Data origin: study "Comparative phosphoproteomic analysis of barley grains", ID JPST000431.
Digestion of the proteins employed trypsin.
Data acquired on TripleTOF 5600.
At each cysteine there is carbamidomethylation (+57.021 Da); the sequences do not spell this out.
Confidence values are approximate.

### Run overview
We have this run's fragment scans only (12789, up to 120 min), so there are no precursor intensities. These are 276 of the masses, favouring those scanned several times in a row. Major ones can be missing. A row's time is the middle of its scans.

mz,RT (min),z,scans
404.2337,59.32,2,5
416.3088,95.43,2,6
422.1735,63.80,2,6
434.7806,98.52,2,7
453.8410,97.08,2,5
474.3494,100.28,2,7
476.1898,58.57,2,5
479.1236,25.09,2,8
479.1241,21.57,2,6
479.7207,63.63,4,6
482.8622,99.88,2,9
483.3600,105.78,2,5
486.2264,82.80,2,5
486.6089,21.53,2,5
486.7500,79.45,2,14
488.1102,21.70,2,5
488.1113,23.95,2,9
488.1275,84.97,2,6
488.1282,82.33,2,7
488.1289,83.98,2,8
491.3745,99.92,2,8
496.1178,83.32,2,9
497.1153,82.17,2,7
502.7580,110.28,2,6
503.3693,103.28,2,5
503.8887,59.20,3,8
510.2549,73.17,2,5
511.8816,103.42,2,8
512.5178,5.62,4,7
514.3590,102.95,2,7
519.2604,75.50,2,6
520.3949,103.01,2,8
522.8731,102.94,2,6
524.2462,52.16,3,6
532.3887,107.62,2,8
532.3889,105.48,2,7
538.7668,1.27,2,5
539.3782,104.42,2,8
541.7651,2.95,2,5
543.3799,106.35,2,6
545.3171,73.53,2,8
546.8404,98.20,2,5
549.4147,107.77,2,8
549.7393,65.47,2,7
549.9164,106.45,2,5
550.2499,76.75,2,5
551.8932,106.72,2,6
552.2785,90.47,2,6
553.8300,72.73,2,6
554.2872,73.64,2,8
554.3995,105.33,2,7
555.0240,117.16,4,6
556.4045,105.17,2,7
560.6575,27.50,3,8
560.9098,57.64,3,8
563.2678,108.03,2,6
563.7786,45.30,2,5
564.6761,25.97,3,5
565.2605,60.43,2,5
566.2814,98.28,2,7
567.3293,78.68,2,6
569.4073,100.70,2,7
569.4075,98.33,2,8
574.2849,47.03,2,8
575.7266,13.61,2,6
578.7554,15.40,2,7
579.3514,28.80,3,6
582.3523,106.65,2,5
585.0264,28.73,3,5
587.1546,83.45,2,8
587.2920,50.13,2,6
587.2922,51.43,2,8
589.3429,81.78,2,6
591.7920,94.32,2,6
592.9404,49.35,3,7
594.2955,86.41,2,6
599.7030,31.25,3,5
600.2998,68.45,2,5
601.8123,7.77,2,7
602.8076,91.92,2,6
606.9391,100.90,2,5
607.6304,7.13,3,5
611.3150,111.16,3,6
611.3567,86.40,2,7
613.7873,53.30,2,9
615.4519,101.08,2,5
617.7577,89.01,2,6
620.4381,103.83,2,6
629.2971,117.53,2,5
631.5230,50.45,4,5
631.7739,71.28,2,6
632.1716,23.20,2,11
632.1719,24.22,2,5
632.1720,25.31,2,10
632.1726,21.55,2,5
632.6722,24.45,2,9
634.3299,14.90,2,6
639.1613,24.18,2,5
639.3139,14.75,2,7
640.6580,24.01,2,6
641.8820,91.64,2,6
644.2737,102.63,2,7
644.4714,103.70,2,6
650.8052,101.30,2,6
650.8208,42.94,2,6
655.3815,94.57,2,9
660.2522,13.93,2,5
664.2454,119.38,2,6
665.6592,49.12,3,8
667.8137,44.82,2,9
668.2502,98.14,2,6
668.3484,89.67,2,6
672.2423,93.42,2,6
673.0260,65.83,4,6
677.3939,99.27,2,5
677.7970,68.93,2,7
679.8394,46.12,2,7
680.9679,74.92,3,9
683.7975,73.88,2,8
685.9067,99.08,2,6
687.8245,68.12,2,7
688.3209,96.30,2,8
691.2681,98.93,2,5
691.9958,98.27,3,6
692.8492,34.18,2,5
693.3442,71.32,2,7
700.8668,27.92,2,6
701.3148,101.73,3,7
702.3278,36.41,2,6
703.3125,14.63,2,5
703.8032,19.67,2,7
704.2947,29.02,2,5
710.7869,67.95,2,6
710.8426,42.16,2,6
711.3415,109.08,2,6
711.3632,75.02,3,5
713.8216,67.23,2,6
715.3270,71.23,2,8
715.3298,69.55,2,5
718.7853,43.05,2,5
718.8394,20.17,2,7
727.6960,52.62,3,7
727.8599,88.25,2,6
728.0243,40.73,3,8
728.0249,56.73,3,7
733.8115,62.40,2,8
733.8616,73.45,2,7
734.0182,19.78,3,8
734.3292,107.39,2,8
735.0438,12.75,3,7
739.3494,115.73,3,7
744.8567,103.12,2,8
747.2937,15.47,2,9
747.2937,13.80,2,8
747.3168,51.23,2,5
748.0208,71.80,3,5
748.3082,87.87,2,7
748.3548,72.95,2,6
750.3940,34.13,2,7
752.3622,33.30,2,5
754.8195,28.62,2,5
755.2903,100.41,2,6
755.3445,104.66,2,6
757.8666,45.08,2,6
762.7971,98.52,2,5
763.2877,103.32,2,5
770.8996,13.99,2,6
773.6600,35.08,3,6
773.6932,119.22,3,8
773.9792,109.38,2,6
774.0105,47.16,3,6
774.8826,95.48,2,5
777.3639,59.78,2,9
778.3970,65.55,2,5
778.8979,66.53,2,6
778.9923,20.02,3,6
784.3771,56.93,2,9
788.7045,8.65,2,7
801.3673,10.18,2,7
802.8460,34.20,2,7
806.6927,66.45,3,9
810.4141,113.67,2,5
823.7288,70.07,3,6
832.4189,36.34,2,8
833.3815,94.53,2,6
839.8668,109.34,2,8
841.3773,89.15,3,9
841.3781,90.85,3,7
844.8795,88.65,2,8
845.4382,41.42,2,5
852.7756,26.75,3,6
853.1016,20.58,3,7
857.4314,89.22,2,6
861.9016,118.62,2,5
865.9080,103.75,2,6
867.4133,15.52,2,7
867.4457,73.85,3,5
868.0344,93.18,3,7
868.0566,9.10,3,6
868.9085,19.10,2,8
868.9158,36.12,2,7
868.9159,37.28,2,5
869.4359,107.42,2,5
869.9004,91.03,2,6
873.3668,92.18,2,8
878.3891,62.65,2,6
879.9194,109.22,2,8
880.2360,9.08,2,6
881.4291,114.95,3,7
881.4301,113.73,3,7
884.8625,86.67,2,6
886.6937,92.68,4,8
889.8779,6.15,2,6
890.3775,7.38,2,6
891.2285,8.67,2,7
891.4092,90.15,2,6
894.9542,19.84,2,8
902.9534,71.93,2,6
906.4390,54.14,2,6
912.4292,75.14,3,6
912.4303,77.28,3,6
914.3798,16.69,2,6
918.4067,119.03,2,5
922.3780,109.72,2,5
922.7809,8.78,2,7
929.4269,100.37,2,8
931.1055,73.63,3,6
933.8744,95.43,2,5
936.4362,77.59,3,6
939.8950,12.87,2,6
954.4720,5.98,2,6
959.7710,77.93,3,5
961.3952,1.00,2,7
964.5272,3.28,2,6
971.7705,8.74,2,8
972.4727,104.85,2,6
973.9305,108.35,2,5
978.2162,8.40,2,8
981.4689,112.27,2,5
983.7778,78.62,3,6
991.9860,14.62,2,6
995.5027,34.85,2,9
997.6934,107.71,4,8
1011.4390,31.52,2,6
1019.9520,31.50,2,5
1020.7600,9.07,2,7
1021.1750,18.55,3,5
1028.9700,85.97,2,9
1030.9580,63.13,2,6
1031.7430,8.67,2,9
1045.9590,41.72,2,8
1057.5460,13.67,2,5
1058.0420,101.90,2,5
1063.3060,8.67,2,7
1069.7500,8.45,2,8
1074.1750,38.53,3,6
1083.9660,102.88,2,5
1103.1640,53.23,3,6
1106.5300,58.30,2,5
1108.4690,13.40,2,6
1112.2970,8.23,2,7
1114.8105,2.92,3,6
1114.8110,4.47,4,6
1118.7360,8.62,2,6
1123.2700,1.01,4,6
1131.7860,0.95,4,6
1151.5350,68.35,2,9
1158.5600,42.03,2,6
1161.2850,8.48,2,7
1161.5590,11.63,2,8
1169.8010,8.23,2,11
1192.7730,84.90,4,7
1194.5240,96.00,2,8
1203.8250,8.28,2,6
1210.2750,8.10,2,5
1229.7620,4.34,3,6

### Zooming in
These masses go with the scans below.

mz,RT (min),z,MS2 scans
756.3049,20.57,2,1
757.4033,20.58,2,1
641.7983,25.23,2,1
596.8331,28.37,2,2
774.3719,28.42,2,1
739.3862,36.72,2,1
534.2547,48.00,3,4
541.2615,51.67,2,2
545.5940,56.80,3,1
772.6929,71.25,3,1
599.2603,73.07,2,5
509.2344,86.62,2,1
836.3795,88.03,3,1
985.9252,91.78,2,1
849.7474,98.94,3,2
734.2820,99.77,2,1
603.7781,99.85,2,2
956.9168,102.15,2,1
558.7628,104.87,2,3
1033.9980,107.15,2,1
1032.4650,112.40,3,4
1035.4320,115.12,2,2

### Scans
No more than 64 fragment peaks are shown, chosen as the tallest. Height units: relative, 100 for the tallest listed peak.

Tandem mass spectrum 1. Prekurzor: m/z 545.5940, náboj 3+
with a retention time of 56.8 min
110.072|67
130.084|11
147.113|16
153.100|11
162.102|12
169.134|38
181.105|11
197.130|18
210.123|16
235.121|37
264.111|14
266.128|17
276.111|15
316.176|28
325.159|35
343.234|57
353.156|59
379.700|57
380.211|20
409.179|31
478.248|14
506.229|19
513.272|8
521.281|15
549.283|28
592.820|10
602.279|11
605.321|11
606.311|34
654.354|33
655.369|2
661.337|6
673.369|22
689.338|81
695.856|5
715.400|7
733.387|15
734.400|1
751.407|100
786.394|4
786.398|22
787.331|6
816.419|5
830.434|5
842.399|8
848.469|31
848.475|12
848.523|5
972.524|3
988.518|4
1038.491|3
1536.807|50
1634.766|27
Peak identities: {"y1": 147.11, "y3": 343.23, "y6": 654.35, "y7": 751.41, "y8": 848.47, "b4": 353.16, "b6": 549.28, "b7": 606.31, "y1-NH3": 130.08, "y7-H2O": 733.39, "y9-H2O^2": 506.23, "y10-H3PO4": 988.52, "y12-H3PO4^2": 592.82, "b8-H3PO4": 689.34, "b9-H3PO4": 786.39, "b15-H3PO4^2": 695.86, "a4": 325.16, "a6": 521.28, "prec": 1634.77, "int PV-CO": 169.13, "int PV": 197.13, "int HP": 235.12, "imm(H)": 110.07}
Potential peptides:
1. SGAHPVGT[+79.9663]PPSSHPVK, probability 99%

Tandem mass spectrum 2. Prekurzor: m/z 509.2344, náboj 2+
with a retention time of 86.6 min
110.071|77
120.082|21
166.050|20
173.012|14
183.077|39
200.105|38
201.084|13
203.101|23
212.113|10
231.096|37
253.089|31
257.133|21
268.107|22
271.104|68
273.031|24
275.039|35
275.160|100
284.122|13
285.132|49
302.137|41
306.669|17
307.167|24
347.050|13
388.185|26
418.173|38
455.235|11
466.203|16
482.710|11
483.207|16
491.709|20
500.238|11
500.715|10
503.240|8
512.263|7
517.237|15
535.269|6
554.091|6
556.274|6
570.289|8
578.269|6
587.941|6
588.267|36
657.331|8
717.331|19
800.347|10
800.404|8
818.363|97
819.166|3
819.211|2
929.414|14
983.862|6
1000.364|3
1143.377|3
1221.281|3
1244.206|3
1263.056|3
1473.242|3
Peak identities: {"y2": 271.10, "y3": 418.17, "y4": 517.24, "y5": 588.27, "y6": 717.33, "y7": 818.36, "b2": 200.11, "y2-H2O": 253.09, "y7-H2O": 800.35, "y8-NH3": 929.41, "b2-NH3": 183.08, "b3-NH3": 284.12, "prec-H2O^2": 500.24, "prec-NH3^2": 500.72, "int TE": 231.10, "int FH": 285.13, "int TEA": 302.14, "imm(H)": 110.07, "imm(F)": 120.08}
Potential peptides:
1. AQTEAVFHD, probability 99%

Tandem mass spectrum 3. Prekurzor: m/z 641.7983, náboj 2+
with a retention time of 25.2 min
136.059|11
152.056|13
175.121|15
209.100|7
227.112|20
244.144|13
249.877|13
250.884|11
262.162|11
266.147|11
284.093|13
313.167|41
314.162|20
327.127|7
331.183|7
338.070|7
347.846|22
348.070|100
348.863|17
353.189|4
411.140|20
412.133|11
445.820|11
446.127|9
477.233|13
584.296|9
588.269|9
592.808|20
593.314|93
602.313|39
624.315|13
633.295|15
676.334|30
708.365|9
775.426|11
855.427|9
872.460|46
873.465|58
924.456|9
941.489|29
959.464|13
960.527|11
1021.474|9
Peak identities: {"y1": 175.12, "y4": 477.23, "y6": 676.33, "y8": 872.46, "b2": 244.14, "b3": 411.14, "y5-NH3": 588.27, "y8-NH3": 855.43, "y9-H3PO4": 941.49, "b2-NH3": 227.11, "b3-H3PO4": 313.17, "b7-H3PO4": 708.37, "prec-H3PO4^2": 592.81, "prec-NH3^2": 633.30}
Potential peptides:
1. SRS[+79.9663]PVAQSQSR, probability 99%

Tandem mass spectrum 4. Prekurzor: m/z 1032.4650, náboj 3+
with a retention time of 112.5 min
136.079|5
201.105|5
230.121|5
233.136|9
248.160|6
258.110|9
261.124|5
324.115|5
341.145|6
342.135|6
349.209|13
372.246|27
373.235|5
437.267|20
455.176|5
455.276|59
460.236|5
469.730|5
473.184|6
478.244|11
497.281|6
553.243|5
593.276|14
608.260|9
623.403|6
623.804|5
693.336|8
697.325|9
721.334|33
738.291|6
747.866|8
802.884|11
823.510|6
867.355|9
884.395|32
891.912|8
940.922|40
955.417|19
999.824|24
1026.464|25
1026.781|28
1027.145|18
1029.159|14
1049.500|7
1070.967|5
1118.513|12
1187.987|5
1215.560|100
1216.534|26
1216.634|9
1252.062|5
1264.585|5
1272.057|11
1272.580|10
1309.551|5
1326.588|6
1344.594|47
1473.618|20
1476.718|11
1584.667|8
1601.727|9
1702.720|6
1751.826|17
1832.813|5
Peak identities: {"y2": 248.16, "y3": 349.21, "y4": 478.24, "y5": 593.28, "y7": 884.40, "y9": 1118.51, "y10": 1215.56, "y11": 1344.59, "y12": 1473.62, "y13": 1601.73, "y14": 1702.72, "y22^2": 1272.06, "b4": 553.24, "b6": 721.33, "b9": 1049.50, "b11": 1264.59, "b12^2": 697.33, "b13^2": 747.87, "b15": 1751.83, "b16^2": 940.92, "b18^2": 1070.97, "b21^2": 1252.06, "b22^2": 1309.55, "y4-H2O": 460.24, "y11-H2O": 1326.59, "y13-NH3": 1584.67, "b4-H3PO4": 455.28, "b11-H2O^2": 623.80, "b14-H2O^2": 802.88, "prec-H3PO4^3": 999.82, "prec-H2O^3": 1026.46, "prec-NH3^3": 1026.78, "int PY": 261.12}
Potential peptides:
1. RSKT[+79.9663]PASLQSQETQEEPYAYQDETTK, probability 55%
2. RS[+79.9663]KTPASLQSQETQEEPYAYQDETTK, probability 40%
Too few site-determining ions to place the modification firmly.

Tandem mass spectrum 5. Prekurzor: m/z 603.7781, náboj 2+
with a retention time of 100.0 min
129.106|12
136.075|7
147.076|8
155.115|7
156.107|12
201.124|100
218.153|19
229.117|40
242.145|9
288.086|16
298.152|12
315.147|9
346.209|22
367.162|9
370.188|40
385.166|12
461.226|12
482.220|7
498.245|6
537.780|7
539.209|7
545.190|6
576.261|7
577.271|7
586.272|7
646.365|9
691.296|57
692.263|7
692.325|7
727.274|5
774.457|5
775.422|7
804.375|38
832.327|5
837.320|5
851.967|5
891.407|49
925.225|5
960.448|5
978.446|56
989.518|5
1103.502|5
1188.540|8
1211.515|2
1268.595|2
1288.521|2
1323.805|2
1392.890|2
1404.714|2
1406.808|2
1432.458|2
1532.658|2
Peak identities: {"y2": 218.15, "y4": 346.21, "y6": 576.26, "y7": 691.30, "y8": 804.38, "y9": 891.41, "y10": 978.45, "b2": 229.12, "b4-H2O": 385.17, "a2": 201.12}
Potential peptides:
1. DLSSLDDDGAAK, probability 99%

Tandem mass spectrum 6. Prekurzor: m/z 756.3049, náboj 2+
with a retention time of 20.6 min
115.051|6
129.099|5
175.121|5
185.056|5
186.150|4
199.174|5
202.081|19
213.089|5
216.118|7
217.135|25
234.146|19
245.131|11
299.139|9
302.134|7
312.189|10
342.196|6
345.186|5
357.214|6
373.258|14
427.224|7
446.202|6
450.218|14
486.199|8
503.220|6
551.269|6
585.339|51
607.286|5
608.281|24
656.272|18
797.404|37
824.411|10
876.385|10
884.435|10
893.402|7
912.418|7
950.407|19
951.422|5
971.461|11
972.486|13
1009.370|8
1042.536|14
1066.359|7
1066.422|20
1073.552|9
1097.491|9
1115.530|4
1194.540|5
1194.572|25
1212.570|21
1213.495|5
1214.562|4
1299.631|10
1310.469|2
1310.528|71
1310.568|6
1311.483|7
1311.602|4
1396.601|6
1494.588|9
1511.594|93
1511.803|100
Peak identities: {"y2": 234.15, "y4": 450.22, "y5": 551.27, "y6": 608.28, "y9": 1009.37, "y10": 1066.42, "y11": 1213.50, "y12": 1310.53, "b2": 202.08, "b3": 299.14, "b4": 446.20, "b5": 503.22, "y12-H3PO4": 1212.57, "b2-NH3": 185.06, "b5-NH3": 486.20, "prec": 1511.59}
Potential peptides:
1. SNPFGS[+79.9663]SFGTSESK, probability 55%
2. SNPFGSS[+79.9663]FGTSESK, probability 45%
Too few site-determining ions to place the modification firmly.

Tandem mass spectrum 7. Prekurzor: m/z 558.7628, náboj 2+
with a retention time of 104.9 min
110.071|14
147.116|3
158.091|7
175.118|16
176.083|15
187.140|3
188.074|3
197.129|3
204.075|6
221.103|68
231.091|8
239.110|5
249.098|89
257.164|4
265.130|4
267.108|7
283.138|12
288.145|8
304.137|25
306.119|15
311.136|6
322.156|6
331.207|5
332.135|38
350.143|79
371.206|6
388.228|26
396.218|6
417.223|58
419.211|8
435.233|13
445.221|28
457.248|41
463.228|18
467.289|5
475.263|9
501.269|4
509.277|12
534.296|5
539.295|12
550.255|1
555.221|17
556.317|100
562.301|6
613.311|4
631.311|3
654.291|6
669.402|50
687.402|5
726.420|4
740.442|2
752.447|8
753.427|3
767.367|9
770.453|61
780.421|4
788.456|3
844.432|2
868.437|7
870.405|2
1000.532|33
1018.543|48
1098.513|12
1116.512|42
Peak identities: {"y1": 175.12, "y3": 331.21, "y4": 388.23, "y5": 555.22, "y6": 654.29, "y7": 767.37, "y8": 868.44, "b2": 249.10, "b3": 350.14, "b4": 463.23, "b5": 562.30, "y1-NH3": 158.09, "y2-NH3": 257.16, "y4-NH3": 371.21, "y5-H3PO4": 457.25, "y6-H3PO4": 556.32, "y7-H3PO4": 669.40, "y8-H3PO4": 770.45, "b2-H2O": 231.09, "b3-H2O": 332.14, "b4-H2O": 445.22, "b6-H3PO4": 631.31, "b9-H3PO4": 844.43, "a2": 221.10, "a3": 322.16, "a4": 435.23, "prec-NH3^2": 550.26, "prec": 1116.51, "int HT": 239.11, "imm(H)": 110.07}
Potential peptides:
1. [-17.0265]-QHTLVS[+79.9663]GGVR, probability 99%

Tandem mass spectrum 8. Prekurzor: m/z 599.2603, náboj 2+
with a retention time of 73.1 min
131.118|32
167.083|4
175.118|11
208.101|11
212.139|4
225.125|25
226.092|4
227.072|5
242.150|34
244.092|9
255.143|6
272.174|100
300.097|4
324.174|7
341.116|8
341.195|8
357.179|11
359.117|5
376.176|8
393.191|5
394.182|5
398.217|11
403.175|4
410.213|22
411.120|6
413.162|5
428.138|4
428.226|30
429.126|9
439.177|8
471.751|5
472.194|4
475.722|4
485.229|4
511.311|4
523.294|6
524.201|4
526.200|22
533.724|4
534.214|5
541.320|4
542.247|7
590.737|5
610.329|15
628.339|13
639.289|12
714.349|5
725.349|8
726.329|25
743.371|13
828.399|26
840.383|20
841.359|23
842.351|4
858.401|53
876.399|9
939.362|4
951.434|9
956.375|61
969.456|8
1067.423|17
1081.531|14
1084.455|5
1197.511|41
Peak identities: {"y1": 175.12, "y2": 272.17, "y3": 439.18, "y4": 526.20, "y5": 639.29, "y6": 726.33, "y7": 841.36, "y8": 956.38, "y9": 1084.46, "b2": 242.15, "b3": 357.18, "y2-NH3": 255.14, "y3-H3PO4": 341.20, "y4-H3PO4": 428.23, "y5-H3PO4": 541.32, "y6-H3PO4": 628.34, "y7-H3PO4": 743.37, "y8-H3PO4": 858.40, "y8-NH3": 939.36, "y9-NH3": 1067.42, "y9-H2O^2": 533.72, "y9-NH3^2": 534.21, "b2-NH3": 225.13, "prec-NH3^2": 590.74, "int QD": 244.09}
Potential peptides:
1. IQDDSISS[+79.9663]PR, probability 99%

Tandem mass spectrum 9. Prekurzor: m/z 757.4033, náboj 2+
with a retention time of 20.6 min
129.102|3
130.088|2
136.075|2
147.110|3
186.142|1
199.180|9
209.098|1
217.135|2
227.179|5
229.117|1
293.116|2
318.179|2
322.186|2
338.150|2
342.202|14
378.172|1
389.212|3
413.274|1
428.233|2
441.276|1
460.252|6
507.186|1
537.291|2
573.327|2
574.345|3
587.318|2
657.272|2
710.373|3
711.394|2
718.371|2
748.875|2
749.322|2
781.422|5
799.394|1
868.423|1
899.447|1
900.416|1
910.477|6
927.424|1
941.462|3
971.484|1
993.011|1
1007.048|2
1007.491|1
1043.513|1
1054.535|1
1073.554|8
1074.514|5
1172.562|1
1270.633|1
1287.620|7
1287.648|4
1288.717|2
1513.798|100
Peak identities: {"y1": 147.11, "y3": 318.18, "y4": 389.21, "y5": 460.25, "y6": 573.33, "y8": 781.42, "y9": 910.48, "y10": 1073.55, "y12": 1287.62, "b2": 227.18, "b3": 342.20, "b4": 441.28, "b8": 941.46, "y1-H2O": 129.10, "y1-NH3": 130.09, "a2": 199.18, "a4": 413.27, "prec": 1513.80, "int AHL": 322.19, "imm(Y)": 136.08}
Potential peptides:
1. LLDVYEAHLAAGNK, probability 99%

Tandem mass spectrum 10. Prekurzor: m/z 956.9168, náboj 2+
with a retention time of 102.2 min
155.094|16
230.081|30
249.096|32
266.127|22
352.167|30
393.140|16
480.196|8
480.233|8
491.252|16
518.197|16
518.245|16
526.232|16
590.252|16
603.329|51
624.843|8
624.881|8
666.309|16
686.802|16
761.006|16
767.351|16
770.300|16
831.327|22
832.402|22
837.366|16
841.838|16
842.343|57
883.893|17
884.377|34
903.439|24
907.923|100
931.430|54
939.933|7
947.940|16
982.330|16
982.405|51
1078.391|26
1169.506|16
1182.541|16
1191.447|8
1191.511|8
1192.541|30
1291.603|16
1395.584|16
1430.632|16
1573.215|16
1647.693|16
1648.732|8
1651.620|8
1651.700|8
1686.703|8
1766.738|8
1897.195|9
Peak identities: {"y5": 603.33, "y8": 982.41, "y14": 1647.69, "b2": 266.13, "b8": 931.43, "b14": 1651.70, "b15": 1766.74, "b2-NH3": 249.10, "prec-H3PO4^2": 907.92}
Potential peptides:
1. HQHDVQSVPDS[+79.9663]PMLDK, probability 90%

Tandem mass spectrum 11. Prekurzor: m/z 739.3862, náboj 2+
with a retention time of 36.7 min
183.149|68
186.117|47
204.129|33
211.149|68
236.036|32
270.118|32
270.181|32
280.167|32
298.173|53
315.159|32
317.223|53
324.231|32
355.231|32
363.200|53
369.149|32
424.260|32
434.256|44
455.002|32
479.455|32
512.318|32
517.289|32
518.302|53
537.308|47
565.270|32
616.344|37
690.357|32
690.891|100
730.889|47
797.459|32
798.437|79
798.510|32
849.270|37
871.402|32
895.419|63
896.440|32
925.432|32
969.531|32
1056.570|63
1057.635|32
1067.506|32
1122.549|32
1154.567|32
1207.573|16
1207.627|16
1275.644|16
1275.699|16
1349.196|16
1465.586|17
Peak identities: {"y3": 317.22, "y8": 895.42, "y10": 1067.51, "y11": 1154.57, "b2": 211.15, "b3": 324.23, "b5": 512.32, "y8-H3PO4": 797.46, "y10-H3PO4": 969.53, "y11-H3PO4": 1056.57, "a2": 183.15, "prec-NH3^2": 730.89}
Potential peptides:
1. LPLSTAPS[+79.9663]SNLIGK, probability 45%
2. LPLST[+79.9663]APSSNLIGK, probability 25%
3. LPLSTAPSS[+79.9663]NLIGK, probability 20%
Too few site-determining ions to place the modification firmly.

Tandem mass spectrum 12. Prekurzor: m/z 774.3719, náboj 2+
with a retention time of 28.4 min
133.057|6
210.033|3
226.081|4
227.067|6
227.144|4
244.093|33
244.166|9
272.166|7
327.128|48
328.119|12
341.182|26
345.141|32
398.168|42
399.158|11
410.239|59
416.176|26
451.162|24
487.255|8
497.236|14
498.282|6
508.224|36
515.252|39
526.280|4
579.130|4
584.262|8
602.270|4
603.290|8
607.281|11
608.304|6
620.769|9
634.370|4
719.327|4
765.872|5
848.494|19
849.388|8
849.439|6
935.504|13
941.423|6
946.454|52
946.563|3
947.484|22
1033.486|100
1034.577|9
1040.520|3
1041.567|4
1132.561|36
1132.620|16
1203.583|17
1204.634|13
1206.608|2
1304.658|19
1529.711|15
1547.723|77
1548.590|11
Peak identities: {"y2": 244.17, "y4": 508.22, "y5": 607.28, "y8": 946.45, "y9": 1033.49, "y10": 1132.56, "y11": 1203.58, "y12": 1304.66, "b2": 244.09, "b3": 345.14, "b4": 416.18, "b5": 515.25, "b6": 602.27, "b10": 1040.52, "y4-H3PO4": 410.24, "y8-H3PO4": 848.49, "y9-H3PO4": 935.50, "y10-H3PO4": 1034.58, "b2-H2O": 226.08, "b2-NH3": 227.07, "b3-H2O": 327.13, "b3-NH3": 328.12, "b4-H2O": 398.17, "b4-NH3": 399.16, "b5-H2O": 497.24, "b6-H2O": 584.26, "b12-H3PO4": 1206.61, "prec-NH3^2": 765.87, "prec": 1547.72}
Potential peptides:
1. DQTAVSPLEVPS[+79.9663]PK, probability 99%

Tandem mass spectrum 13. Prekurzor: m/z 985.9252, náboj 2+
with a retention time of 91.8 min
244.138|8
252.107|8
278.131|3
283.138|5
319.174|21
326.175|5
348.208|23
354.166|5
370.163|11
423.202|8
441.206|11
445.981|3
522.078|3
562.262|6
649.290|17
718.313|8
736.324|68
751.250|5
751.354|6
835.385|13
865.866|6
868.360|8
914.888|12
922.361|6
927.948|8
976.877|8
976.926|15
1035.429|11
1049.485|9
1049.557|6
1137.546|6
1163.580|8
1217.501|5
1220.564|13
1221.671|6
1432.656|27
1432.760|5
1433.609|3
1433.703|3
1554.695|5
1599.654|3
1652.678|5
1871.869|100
Peak identities: {"y3": 319.17, "y5": 562.26, "y6": 649.29, "y7": 736.32, "y8": 835.39, "y11": 1163.58, "y12": 1220.56, "y14": 1432.66, "y15": 1599.65, "y18^2": 914.89, "b11": 1035.43, "b17": 1652.68, "y2-H2O": 244.14, "y7-H2O": 718.31, "y15-H3PO4^2": 751.35, "b4-H2O": 283.14, "b6-H3PO4": 441.21, "b13-H3PO4": 1137.55, "b13-H2O": 1217.50, "b17-H3PO4": 1554.70, "prec-H2O^2": 976.93}
Potential peptides:
1. AATGAS[+79.9663]PDGNITVSSQDGSR, probability 99%

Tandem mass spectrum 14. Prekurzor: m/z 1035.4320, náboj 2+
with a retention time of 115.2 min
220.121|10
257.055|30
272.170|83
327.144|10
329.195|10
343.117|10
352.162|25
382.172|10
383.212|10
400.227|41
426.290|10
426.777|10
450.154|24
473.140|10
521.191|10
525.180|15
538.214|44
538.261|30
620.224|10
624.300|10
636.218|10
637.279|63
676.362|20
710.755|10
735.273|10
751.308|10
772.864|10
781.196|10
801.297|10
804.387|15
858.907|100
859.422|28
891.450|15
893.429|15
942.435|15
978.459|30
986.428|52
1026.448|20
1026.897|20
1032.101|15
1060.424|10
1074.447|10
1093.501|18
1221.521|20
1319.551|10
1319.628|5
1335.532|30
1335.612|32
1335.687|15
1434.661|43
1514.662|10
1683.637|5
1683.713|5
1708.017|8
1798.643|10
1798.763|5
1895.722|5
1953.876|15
Peak identities: {"y2": 272.17, "y3": 400.23, "y6": 804.39, "y8": 978.46, "y9": 1093.50, "y11": 1335.61, "y12": 1434.66, "y15^2": 858.91, "b7": 735.27, "b17": 1895.72, "y13-H2O^2": 772.86, "prec-H3PO4^2": 986.43}
Potential peptides:
1. DAS[+79.9663]PGQVNQDSSQEFQPR, probability 99%

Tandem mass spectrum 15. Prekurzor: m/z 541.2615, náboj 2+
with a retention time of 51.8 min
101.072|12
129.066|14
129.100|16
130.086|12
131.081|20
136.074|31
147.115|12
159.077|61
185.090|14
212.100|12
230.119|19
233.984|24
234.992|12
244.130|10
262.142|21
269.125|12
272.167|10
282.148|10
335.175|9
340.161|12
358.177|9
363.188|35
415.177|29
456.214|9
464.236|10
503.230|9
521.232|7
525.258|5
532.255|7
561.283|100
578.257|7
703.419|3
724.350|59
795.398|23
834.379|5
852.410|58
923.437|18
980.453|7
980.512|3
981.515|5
Peak identities: {"y1": 147.12, "y2": 262.14, "y3": 363.19, "y4": 464.24, "y5": 561.28, "y6": 724.35, "y7": 795.40, "y8": 852.41, "y9": 923.44, "y10": 980.45, "b2": 159.08, "b5": 358.18, "b6": 521.23, "y1-NH3": 130.09, "y2-H2O": 244.13, "b3-H2O": 212.10, "b4-H2O": 269.13, "b5-H2O": 340.16, "b6-H2O": 503.23, "a2": 131.08, "prec-H2O^2": 532.26, "int GA-CO": 101.07, "int GA": 129.07, "imm(Y)": 136.07}
Potential peptides:
1. TGAGAYPTTDK, probability 99%

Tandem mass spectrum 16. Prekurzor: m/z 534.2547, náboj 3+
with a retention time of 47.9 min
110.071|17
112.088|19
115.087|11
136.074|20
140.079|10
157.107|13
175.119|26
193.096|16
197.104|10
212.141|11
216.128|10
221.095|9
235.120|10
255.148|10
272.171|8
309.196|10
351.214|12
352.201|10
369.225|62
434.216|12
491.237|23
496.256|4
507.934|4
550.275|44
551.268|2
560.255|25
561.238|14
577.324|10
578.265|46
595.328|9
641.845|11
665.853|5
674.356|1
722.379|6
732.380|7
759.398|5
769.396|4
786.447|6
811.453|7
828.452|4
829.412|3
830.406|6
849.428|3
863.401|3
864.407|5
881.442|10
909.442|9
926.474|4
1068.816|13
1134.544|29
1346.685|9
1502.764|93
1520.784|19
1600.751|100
Peak identities: {"y1": 175.12, "y2": 272.17, "y3": 369.23, "b4": 434.22, "b5": 491.24, "b6": 578.27, "b9": 909.44, "y1-H2O": 157.11, "y2-NH3": 255.15, "y3-H2O": 351.21, "y3-NH3": 352.20, "y7-H3PO4": 828.45, "y13-H3PO4": 1346.69, "b2-NH3": 197.10, "b6-H2O": 560.26, "b6-NH3": 561.24, "b11-H3PO4": 1134.54, "a6": 550.28, "a9": 881.44, "prec": 1600.75, "imm(H)": 110.07, "imm(R-NH3)": 112.09, "imm(Y)": 136.07}
Potential peptides:
1. RGYGGSPPHRS[+79.9663]PPR, probability 98%

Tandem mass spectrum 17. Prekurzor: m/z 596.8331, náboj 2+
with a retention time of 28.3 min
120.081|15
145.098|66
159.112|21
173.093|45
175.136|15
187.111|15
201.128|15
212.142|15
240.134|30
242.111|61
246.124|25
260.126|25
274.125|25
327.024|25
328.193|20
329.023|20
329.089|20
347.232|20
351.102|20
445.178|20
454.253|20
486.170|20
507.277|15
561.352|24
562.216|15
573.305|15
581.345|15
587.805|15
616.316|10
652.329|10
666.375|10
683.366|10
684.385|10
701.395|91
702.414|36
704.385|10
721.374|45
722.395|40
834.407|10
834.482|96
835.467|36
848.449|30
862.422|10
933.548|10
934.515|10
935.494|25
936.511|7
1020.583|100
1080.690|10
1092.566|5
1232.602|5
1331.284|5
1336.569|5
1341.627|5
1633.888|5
Peak identities: {"y3": 347.23, "y7": 834.48, "y8": 933.55, "y9": 1020.58, "b2": 173.09, "b3": 260.13, "a2": 145.10}
Potential peptides:
1. TASVLCLTTVK, probability 99%

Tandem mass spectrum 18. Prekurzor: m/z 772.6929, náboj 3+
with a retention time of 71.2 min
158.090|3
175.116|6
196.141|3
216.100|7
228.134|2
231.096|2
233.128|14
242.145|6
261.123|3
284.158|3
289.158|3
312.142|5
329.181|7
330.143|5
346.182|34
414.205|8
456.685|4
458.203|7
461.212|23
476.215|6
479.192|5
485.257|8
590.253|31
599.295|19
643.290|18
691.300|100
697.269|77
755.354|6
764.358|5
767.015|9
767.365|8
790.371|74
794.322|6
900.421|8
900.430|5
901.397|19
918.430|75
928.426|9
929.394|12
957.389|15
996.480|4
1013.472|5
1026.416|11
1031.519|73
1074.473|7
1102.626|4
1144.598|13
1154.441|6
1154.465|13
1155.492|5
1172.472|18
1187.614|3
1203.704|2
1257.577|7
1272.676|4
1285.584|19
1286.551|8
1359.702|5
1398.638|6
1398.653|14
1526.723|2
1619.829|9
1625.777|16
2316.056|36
Peak identities: {"y1": 175.12, "y2": 289.16, "y3": 346.18, "y4": 461.21, "y5": 590.25, "y6": 691.30, "y7": 790.37, "y8": 918.43, "y9": 1031.52, "y10": 1144.60, "y11": 1272.68, "y12": 1359.70, "y14": 1619.83, "b6": 697.27, "b7": 794.32, "b8": 957.39, "b8^2": 479.19, "b10": 1172.47, "b11^2": 643.29, "b12": 1398.64, "b13": 1526.72, "b14": 1625.78, "b16^2": 928.43, "y1-NH3": 158.09, "y8-H2O": 900.42, "y8-NH3": 901.40, "b4-H3PO4": 414.21, "b6-H3PO4": 599.30, "b9-H2O": 1026.42, "b10-H2O": 1154.47, "b13-NH3^2": 755.35, "a8": 929.39, "prec-NH3^3": 767.02, "prec": 2316.06, "int SQ": 216.10, "int QV": 228.13, "int TE": 231.10, "int PY-CO": 233.13, "int PY": 261.12, "int SQI": 329.18, "int PYSQ": 476.22}
Potential peptides:
1. RTSS[+79.9663]ANPYSQILQVTEDGNR, probability 40%
2. RTS[+79.9663]SANPYSQILQVTEDGNR, probability 35%
3. RT[+79.9663]SSANPYSQILQVTEDGNR, probability 20%
Too few site-determining ions to place the modification firmly.

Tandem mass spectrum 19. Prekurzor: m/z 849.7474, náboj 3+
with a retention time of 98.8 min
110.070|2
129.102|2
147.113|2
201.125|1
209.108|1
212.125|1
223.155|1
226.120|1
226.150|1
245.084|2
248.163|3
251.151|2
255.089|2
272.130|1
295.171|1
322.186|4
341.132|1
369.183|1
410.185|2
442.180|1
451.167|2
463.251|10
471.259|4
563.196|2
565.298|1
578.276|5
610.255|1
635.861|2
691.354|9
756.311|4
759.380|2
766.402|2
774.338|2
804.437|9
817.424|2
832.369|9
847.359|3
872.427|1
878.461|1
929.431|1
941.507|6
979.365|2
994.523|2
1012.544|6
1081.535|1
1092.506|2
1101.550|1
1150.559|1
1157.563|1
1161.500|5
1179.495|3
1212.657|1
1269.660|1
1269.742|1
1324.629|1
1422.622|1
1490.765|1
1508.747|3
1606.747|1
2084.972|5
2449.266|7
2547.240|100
Peak identities: {"y1": 147.11, "y2": 248.16, "y4": 463.25, "y5": 578.28, "y6": 691.35, "y7": 804.44, "y8": 941.51, "y8^2": 471.26, "y9": 1012.54, "y11": 1212.66, "y12": 1269.66, "y21^3": 759.38, "b9": 979.37, "b11": 1179.50, "b14": 1422.62, "b16": 1606.75, "b20": 2084.97, "b22^2": 1150.56, "y9-H2O": 994.52, "b11-H3PO4": 1081.54, "b11-H2O": 1161.50, "b14-H3PO4": 1324.63, "b16-H3PO4": 1508.75, "b22-H3PO4^2": 1101.55, "a2": 129.10, "prec": 2547.24, "int LAH": 322.19, "imm(H)": 110.07}
Potential peptides:
1. GVDES[+79.9663]PKADLSVGSLAHLIDSQTK, probability 95%

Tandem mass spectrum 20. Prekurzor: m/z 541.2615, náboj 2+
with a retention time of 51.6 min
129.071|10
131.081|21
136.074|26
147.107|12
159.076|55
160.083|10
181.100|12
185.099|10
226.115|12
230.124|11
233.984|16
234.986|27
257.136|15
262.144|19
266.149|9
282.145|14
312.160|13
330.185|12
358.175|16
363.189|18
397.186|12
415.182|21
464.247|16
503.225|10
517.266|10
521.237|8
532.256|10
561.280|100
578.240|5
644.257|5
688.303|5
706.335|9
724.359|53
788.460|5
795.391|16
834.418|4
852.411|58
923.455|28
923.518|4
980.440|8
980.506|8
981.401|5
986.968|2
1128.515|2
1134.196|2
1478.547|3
Same precursor as scan 15 and at about the same time. Shared peaks include that scan's b6, y2, y3, y5, y6, y7, y8 and y9.
Peak identities: {"y2": 262.14, "y3": 363.19, "y5": 561.28, "y6": 724.36, "y7": 795.39, "y8": 852.41, "y9": 923.46, "b2": 159.08, "b5": 358.18, "b6": 521.24, "y6-H2O": 706.34, "b6-H2O": 503.23, "a2": 131.08, "prec-H2O^2": 532.26, "int PTTD": 415.18, "imm(Y)": 136.07}
Potential peptides:
1. TGAGAYPTTDK, probability 99%

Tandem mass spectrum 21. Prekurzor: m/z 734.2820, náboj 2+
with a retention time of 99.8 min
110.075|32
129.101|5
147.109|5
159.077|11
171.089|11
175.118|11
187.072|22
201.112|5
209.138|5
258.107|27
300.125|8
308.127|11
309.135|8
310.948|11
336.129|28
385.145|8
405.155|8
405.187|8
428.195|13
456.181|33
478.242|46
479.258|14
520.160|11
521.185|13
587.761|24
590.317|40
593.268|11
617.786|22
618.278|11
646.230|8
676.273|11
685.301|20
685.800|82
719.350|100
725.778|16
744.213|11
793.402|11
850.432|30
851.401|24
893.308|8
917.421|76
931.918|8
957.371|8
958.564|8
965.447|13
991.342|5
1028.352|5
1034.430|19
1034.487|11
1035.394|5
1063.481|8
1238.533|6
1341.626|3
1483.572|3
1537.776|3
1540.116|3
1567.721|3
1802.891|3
Peak identities: {"y1": 175.12, "y4": 478.24, "y5": 593.27, "b3": 336.13, "b4-H3PO4": 405.16}
Potential peptides:
1. [-17.0265]-QSHS[+79.9663]DGSLDTMAR, probability 98%

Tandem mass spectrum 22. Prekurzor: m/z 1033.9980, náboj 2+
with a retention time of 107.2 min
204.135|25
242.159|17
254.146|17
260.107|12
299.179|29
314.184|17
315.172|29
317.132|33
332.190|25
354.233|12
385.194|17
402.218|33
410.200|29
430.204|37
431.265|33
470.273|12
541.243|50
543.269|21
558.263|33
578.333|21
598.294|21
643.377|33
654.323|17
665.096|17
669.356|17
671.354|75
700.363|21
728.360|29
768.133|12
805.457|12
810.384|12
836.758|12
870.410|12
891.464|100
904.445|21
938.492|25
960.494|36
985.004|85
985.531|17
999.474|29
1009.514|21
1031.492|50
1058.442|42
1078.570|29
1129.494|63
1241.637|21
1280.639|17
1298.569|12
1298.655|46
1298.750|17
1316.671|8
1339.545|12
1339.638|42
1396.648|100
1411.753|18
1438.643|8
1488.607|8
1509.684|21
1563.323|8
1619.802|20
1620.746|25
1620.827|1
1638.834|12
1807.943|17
Peak identities: {"y2": 204.14, "y3": 332.19, "y4": 431.27, "y5": 578.33, "y8": 891.46, "y9": 1058.44, "y10": 1129.49, "y12": 1339.64, "y13": 1396.65, "y17^2": 904.45, "b2": 260.11, "b3": 317.13, "b4": 430.20, "b5": 558.26, "b6": 671.35, "y3-H2O": 314.18, "y3-NH3": 315.17, "y9-H3PO4": 960.49, "y12-H3PO4": 1241.64, "y13-H3PO4": 1298.66, "y14-H3PO4": 1411.75, "y15-H2O": 1619.80, "y15-NH3": 1620.75, "y15-H2O^2": 810.38, "b5-NH3": 541.24, "b6-NH3": 654.32, "b11-H3PO4": 1078.57, "a4": 402.22, "prec-H3PO4^2": 985.00}
Potential peptides:
1. MQGIQLGPIAS[+79.9663]PESFVQGK, probability 95%

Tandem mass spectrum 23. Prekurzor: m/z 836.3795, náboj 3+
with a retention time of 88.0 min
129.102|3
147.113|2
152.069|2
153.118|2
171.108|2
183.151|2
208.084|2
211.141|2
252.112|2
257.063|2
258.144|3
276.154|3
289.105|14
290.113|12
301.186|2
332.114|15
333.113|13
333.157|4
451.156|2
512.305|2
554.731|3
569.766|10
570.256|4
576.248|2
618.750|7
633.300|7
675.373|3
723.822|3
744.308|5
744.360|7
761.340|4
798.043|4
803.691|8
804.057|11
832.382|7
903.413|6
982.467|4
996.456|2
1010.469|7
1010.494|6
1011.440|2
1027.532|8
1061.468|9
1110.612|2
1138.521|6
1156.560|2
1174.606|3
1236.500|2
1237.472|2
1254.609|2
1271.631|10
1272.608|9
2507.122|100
Peak identities: {"y1": 147.11, "y2": 276.15, "y8": 761.34, "y9": 832.38, "y10": 903.41, "y12": 1061.47, "y14": 1271.63, "b9^2": 554.73, "b10": 1236.50, "b10^2": 618.75, "b12^2": 723.82, "y1-H2O": 129.10, "y2-H2O": 258.14, "y8-NH3": 744.31, "y13-H2O": 1156.56, "y14-NH3": 1254.61, "b9-H3PO4": 1010.47, "b10-H3PO4": 1138.52, "b10-H3PO4^2": 569.77, "prec": 2507.12}
Potential peptides:
1. LGANRYS[+79.9663]EHQPIGTAAQGGGADEK, probability 90%

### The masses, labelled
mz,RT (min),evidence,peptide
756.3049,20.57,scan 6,SNPFGS[+79.9663]SFGTSESK (site uncertain)
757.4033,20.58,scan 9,LLDVYEAHLAAGNK
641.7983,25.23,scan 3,SRS[+79.9663]PVAQSQSR
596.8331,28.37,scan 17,TASVLCLTTVK
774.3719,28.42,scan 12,DQTAVSPLEVPS[+79.9663]PK
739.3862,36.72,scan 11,LPLSTAPS[+79.9663]SNLIGK (site uncertain)
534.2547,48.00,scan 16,RGYGGSPPHRS[+79.9663]PPR
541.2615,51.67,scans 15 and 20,TGAGAYPTTDK
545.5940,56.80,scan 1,SGAHPVGT[+79.9663]PPSSHPVK
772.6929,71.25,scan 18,RTSS[+79.9663]ANPYSQILQVTEDGNR (site uncertain)
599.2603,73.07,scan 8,IQDDSISS[+79.9663]PR
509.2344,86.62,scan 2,AQTEAVFHD
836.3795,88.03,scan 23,LGANRYS[+79.9663]EHQPIGTAAQGGGADEK
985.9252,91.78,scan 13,AATGAS[+79.9663]PDGNITVSSQDGSR
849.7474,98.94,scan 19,GVDES[+79.9663]PKADLSVGSLAHLIDSQTK
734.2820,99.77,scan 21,[-17.0265]-QSHS[+79.9663]DGSLDTMAR
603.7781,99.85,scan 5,DLSSLDDDGAAK
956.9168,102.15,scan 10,HQHDVQSVPDS[+79.9663]PMLDK
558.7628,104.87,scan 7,[-17.0265]-QHTLVS[+79.9663]GGVR
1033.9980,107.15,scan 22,MQGIQLGPIAS[+79.9663]PESFVQGK
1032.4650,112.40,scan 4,RSKT[+79.9663]PASLQSQETQEEPYAYQDETTK (site uncertain)
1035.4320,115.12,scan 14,DAS[+79.9663]PGQVNQDSSQEFQPR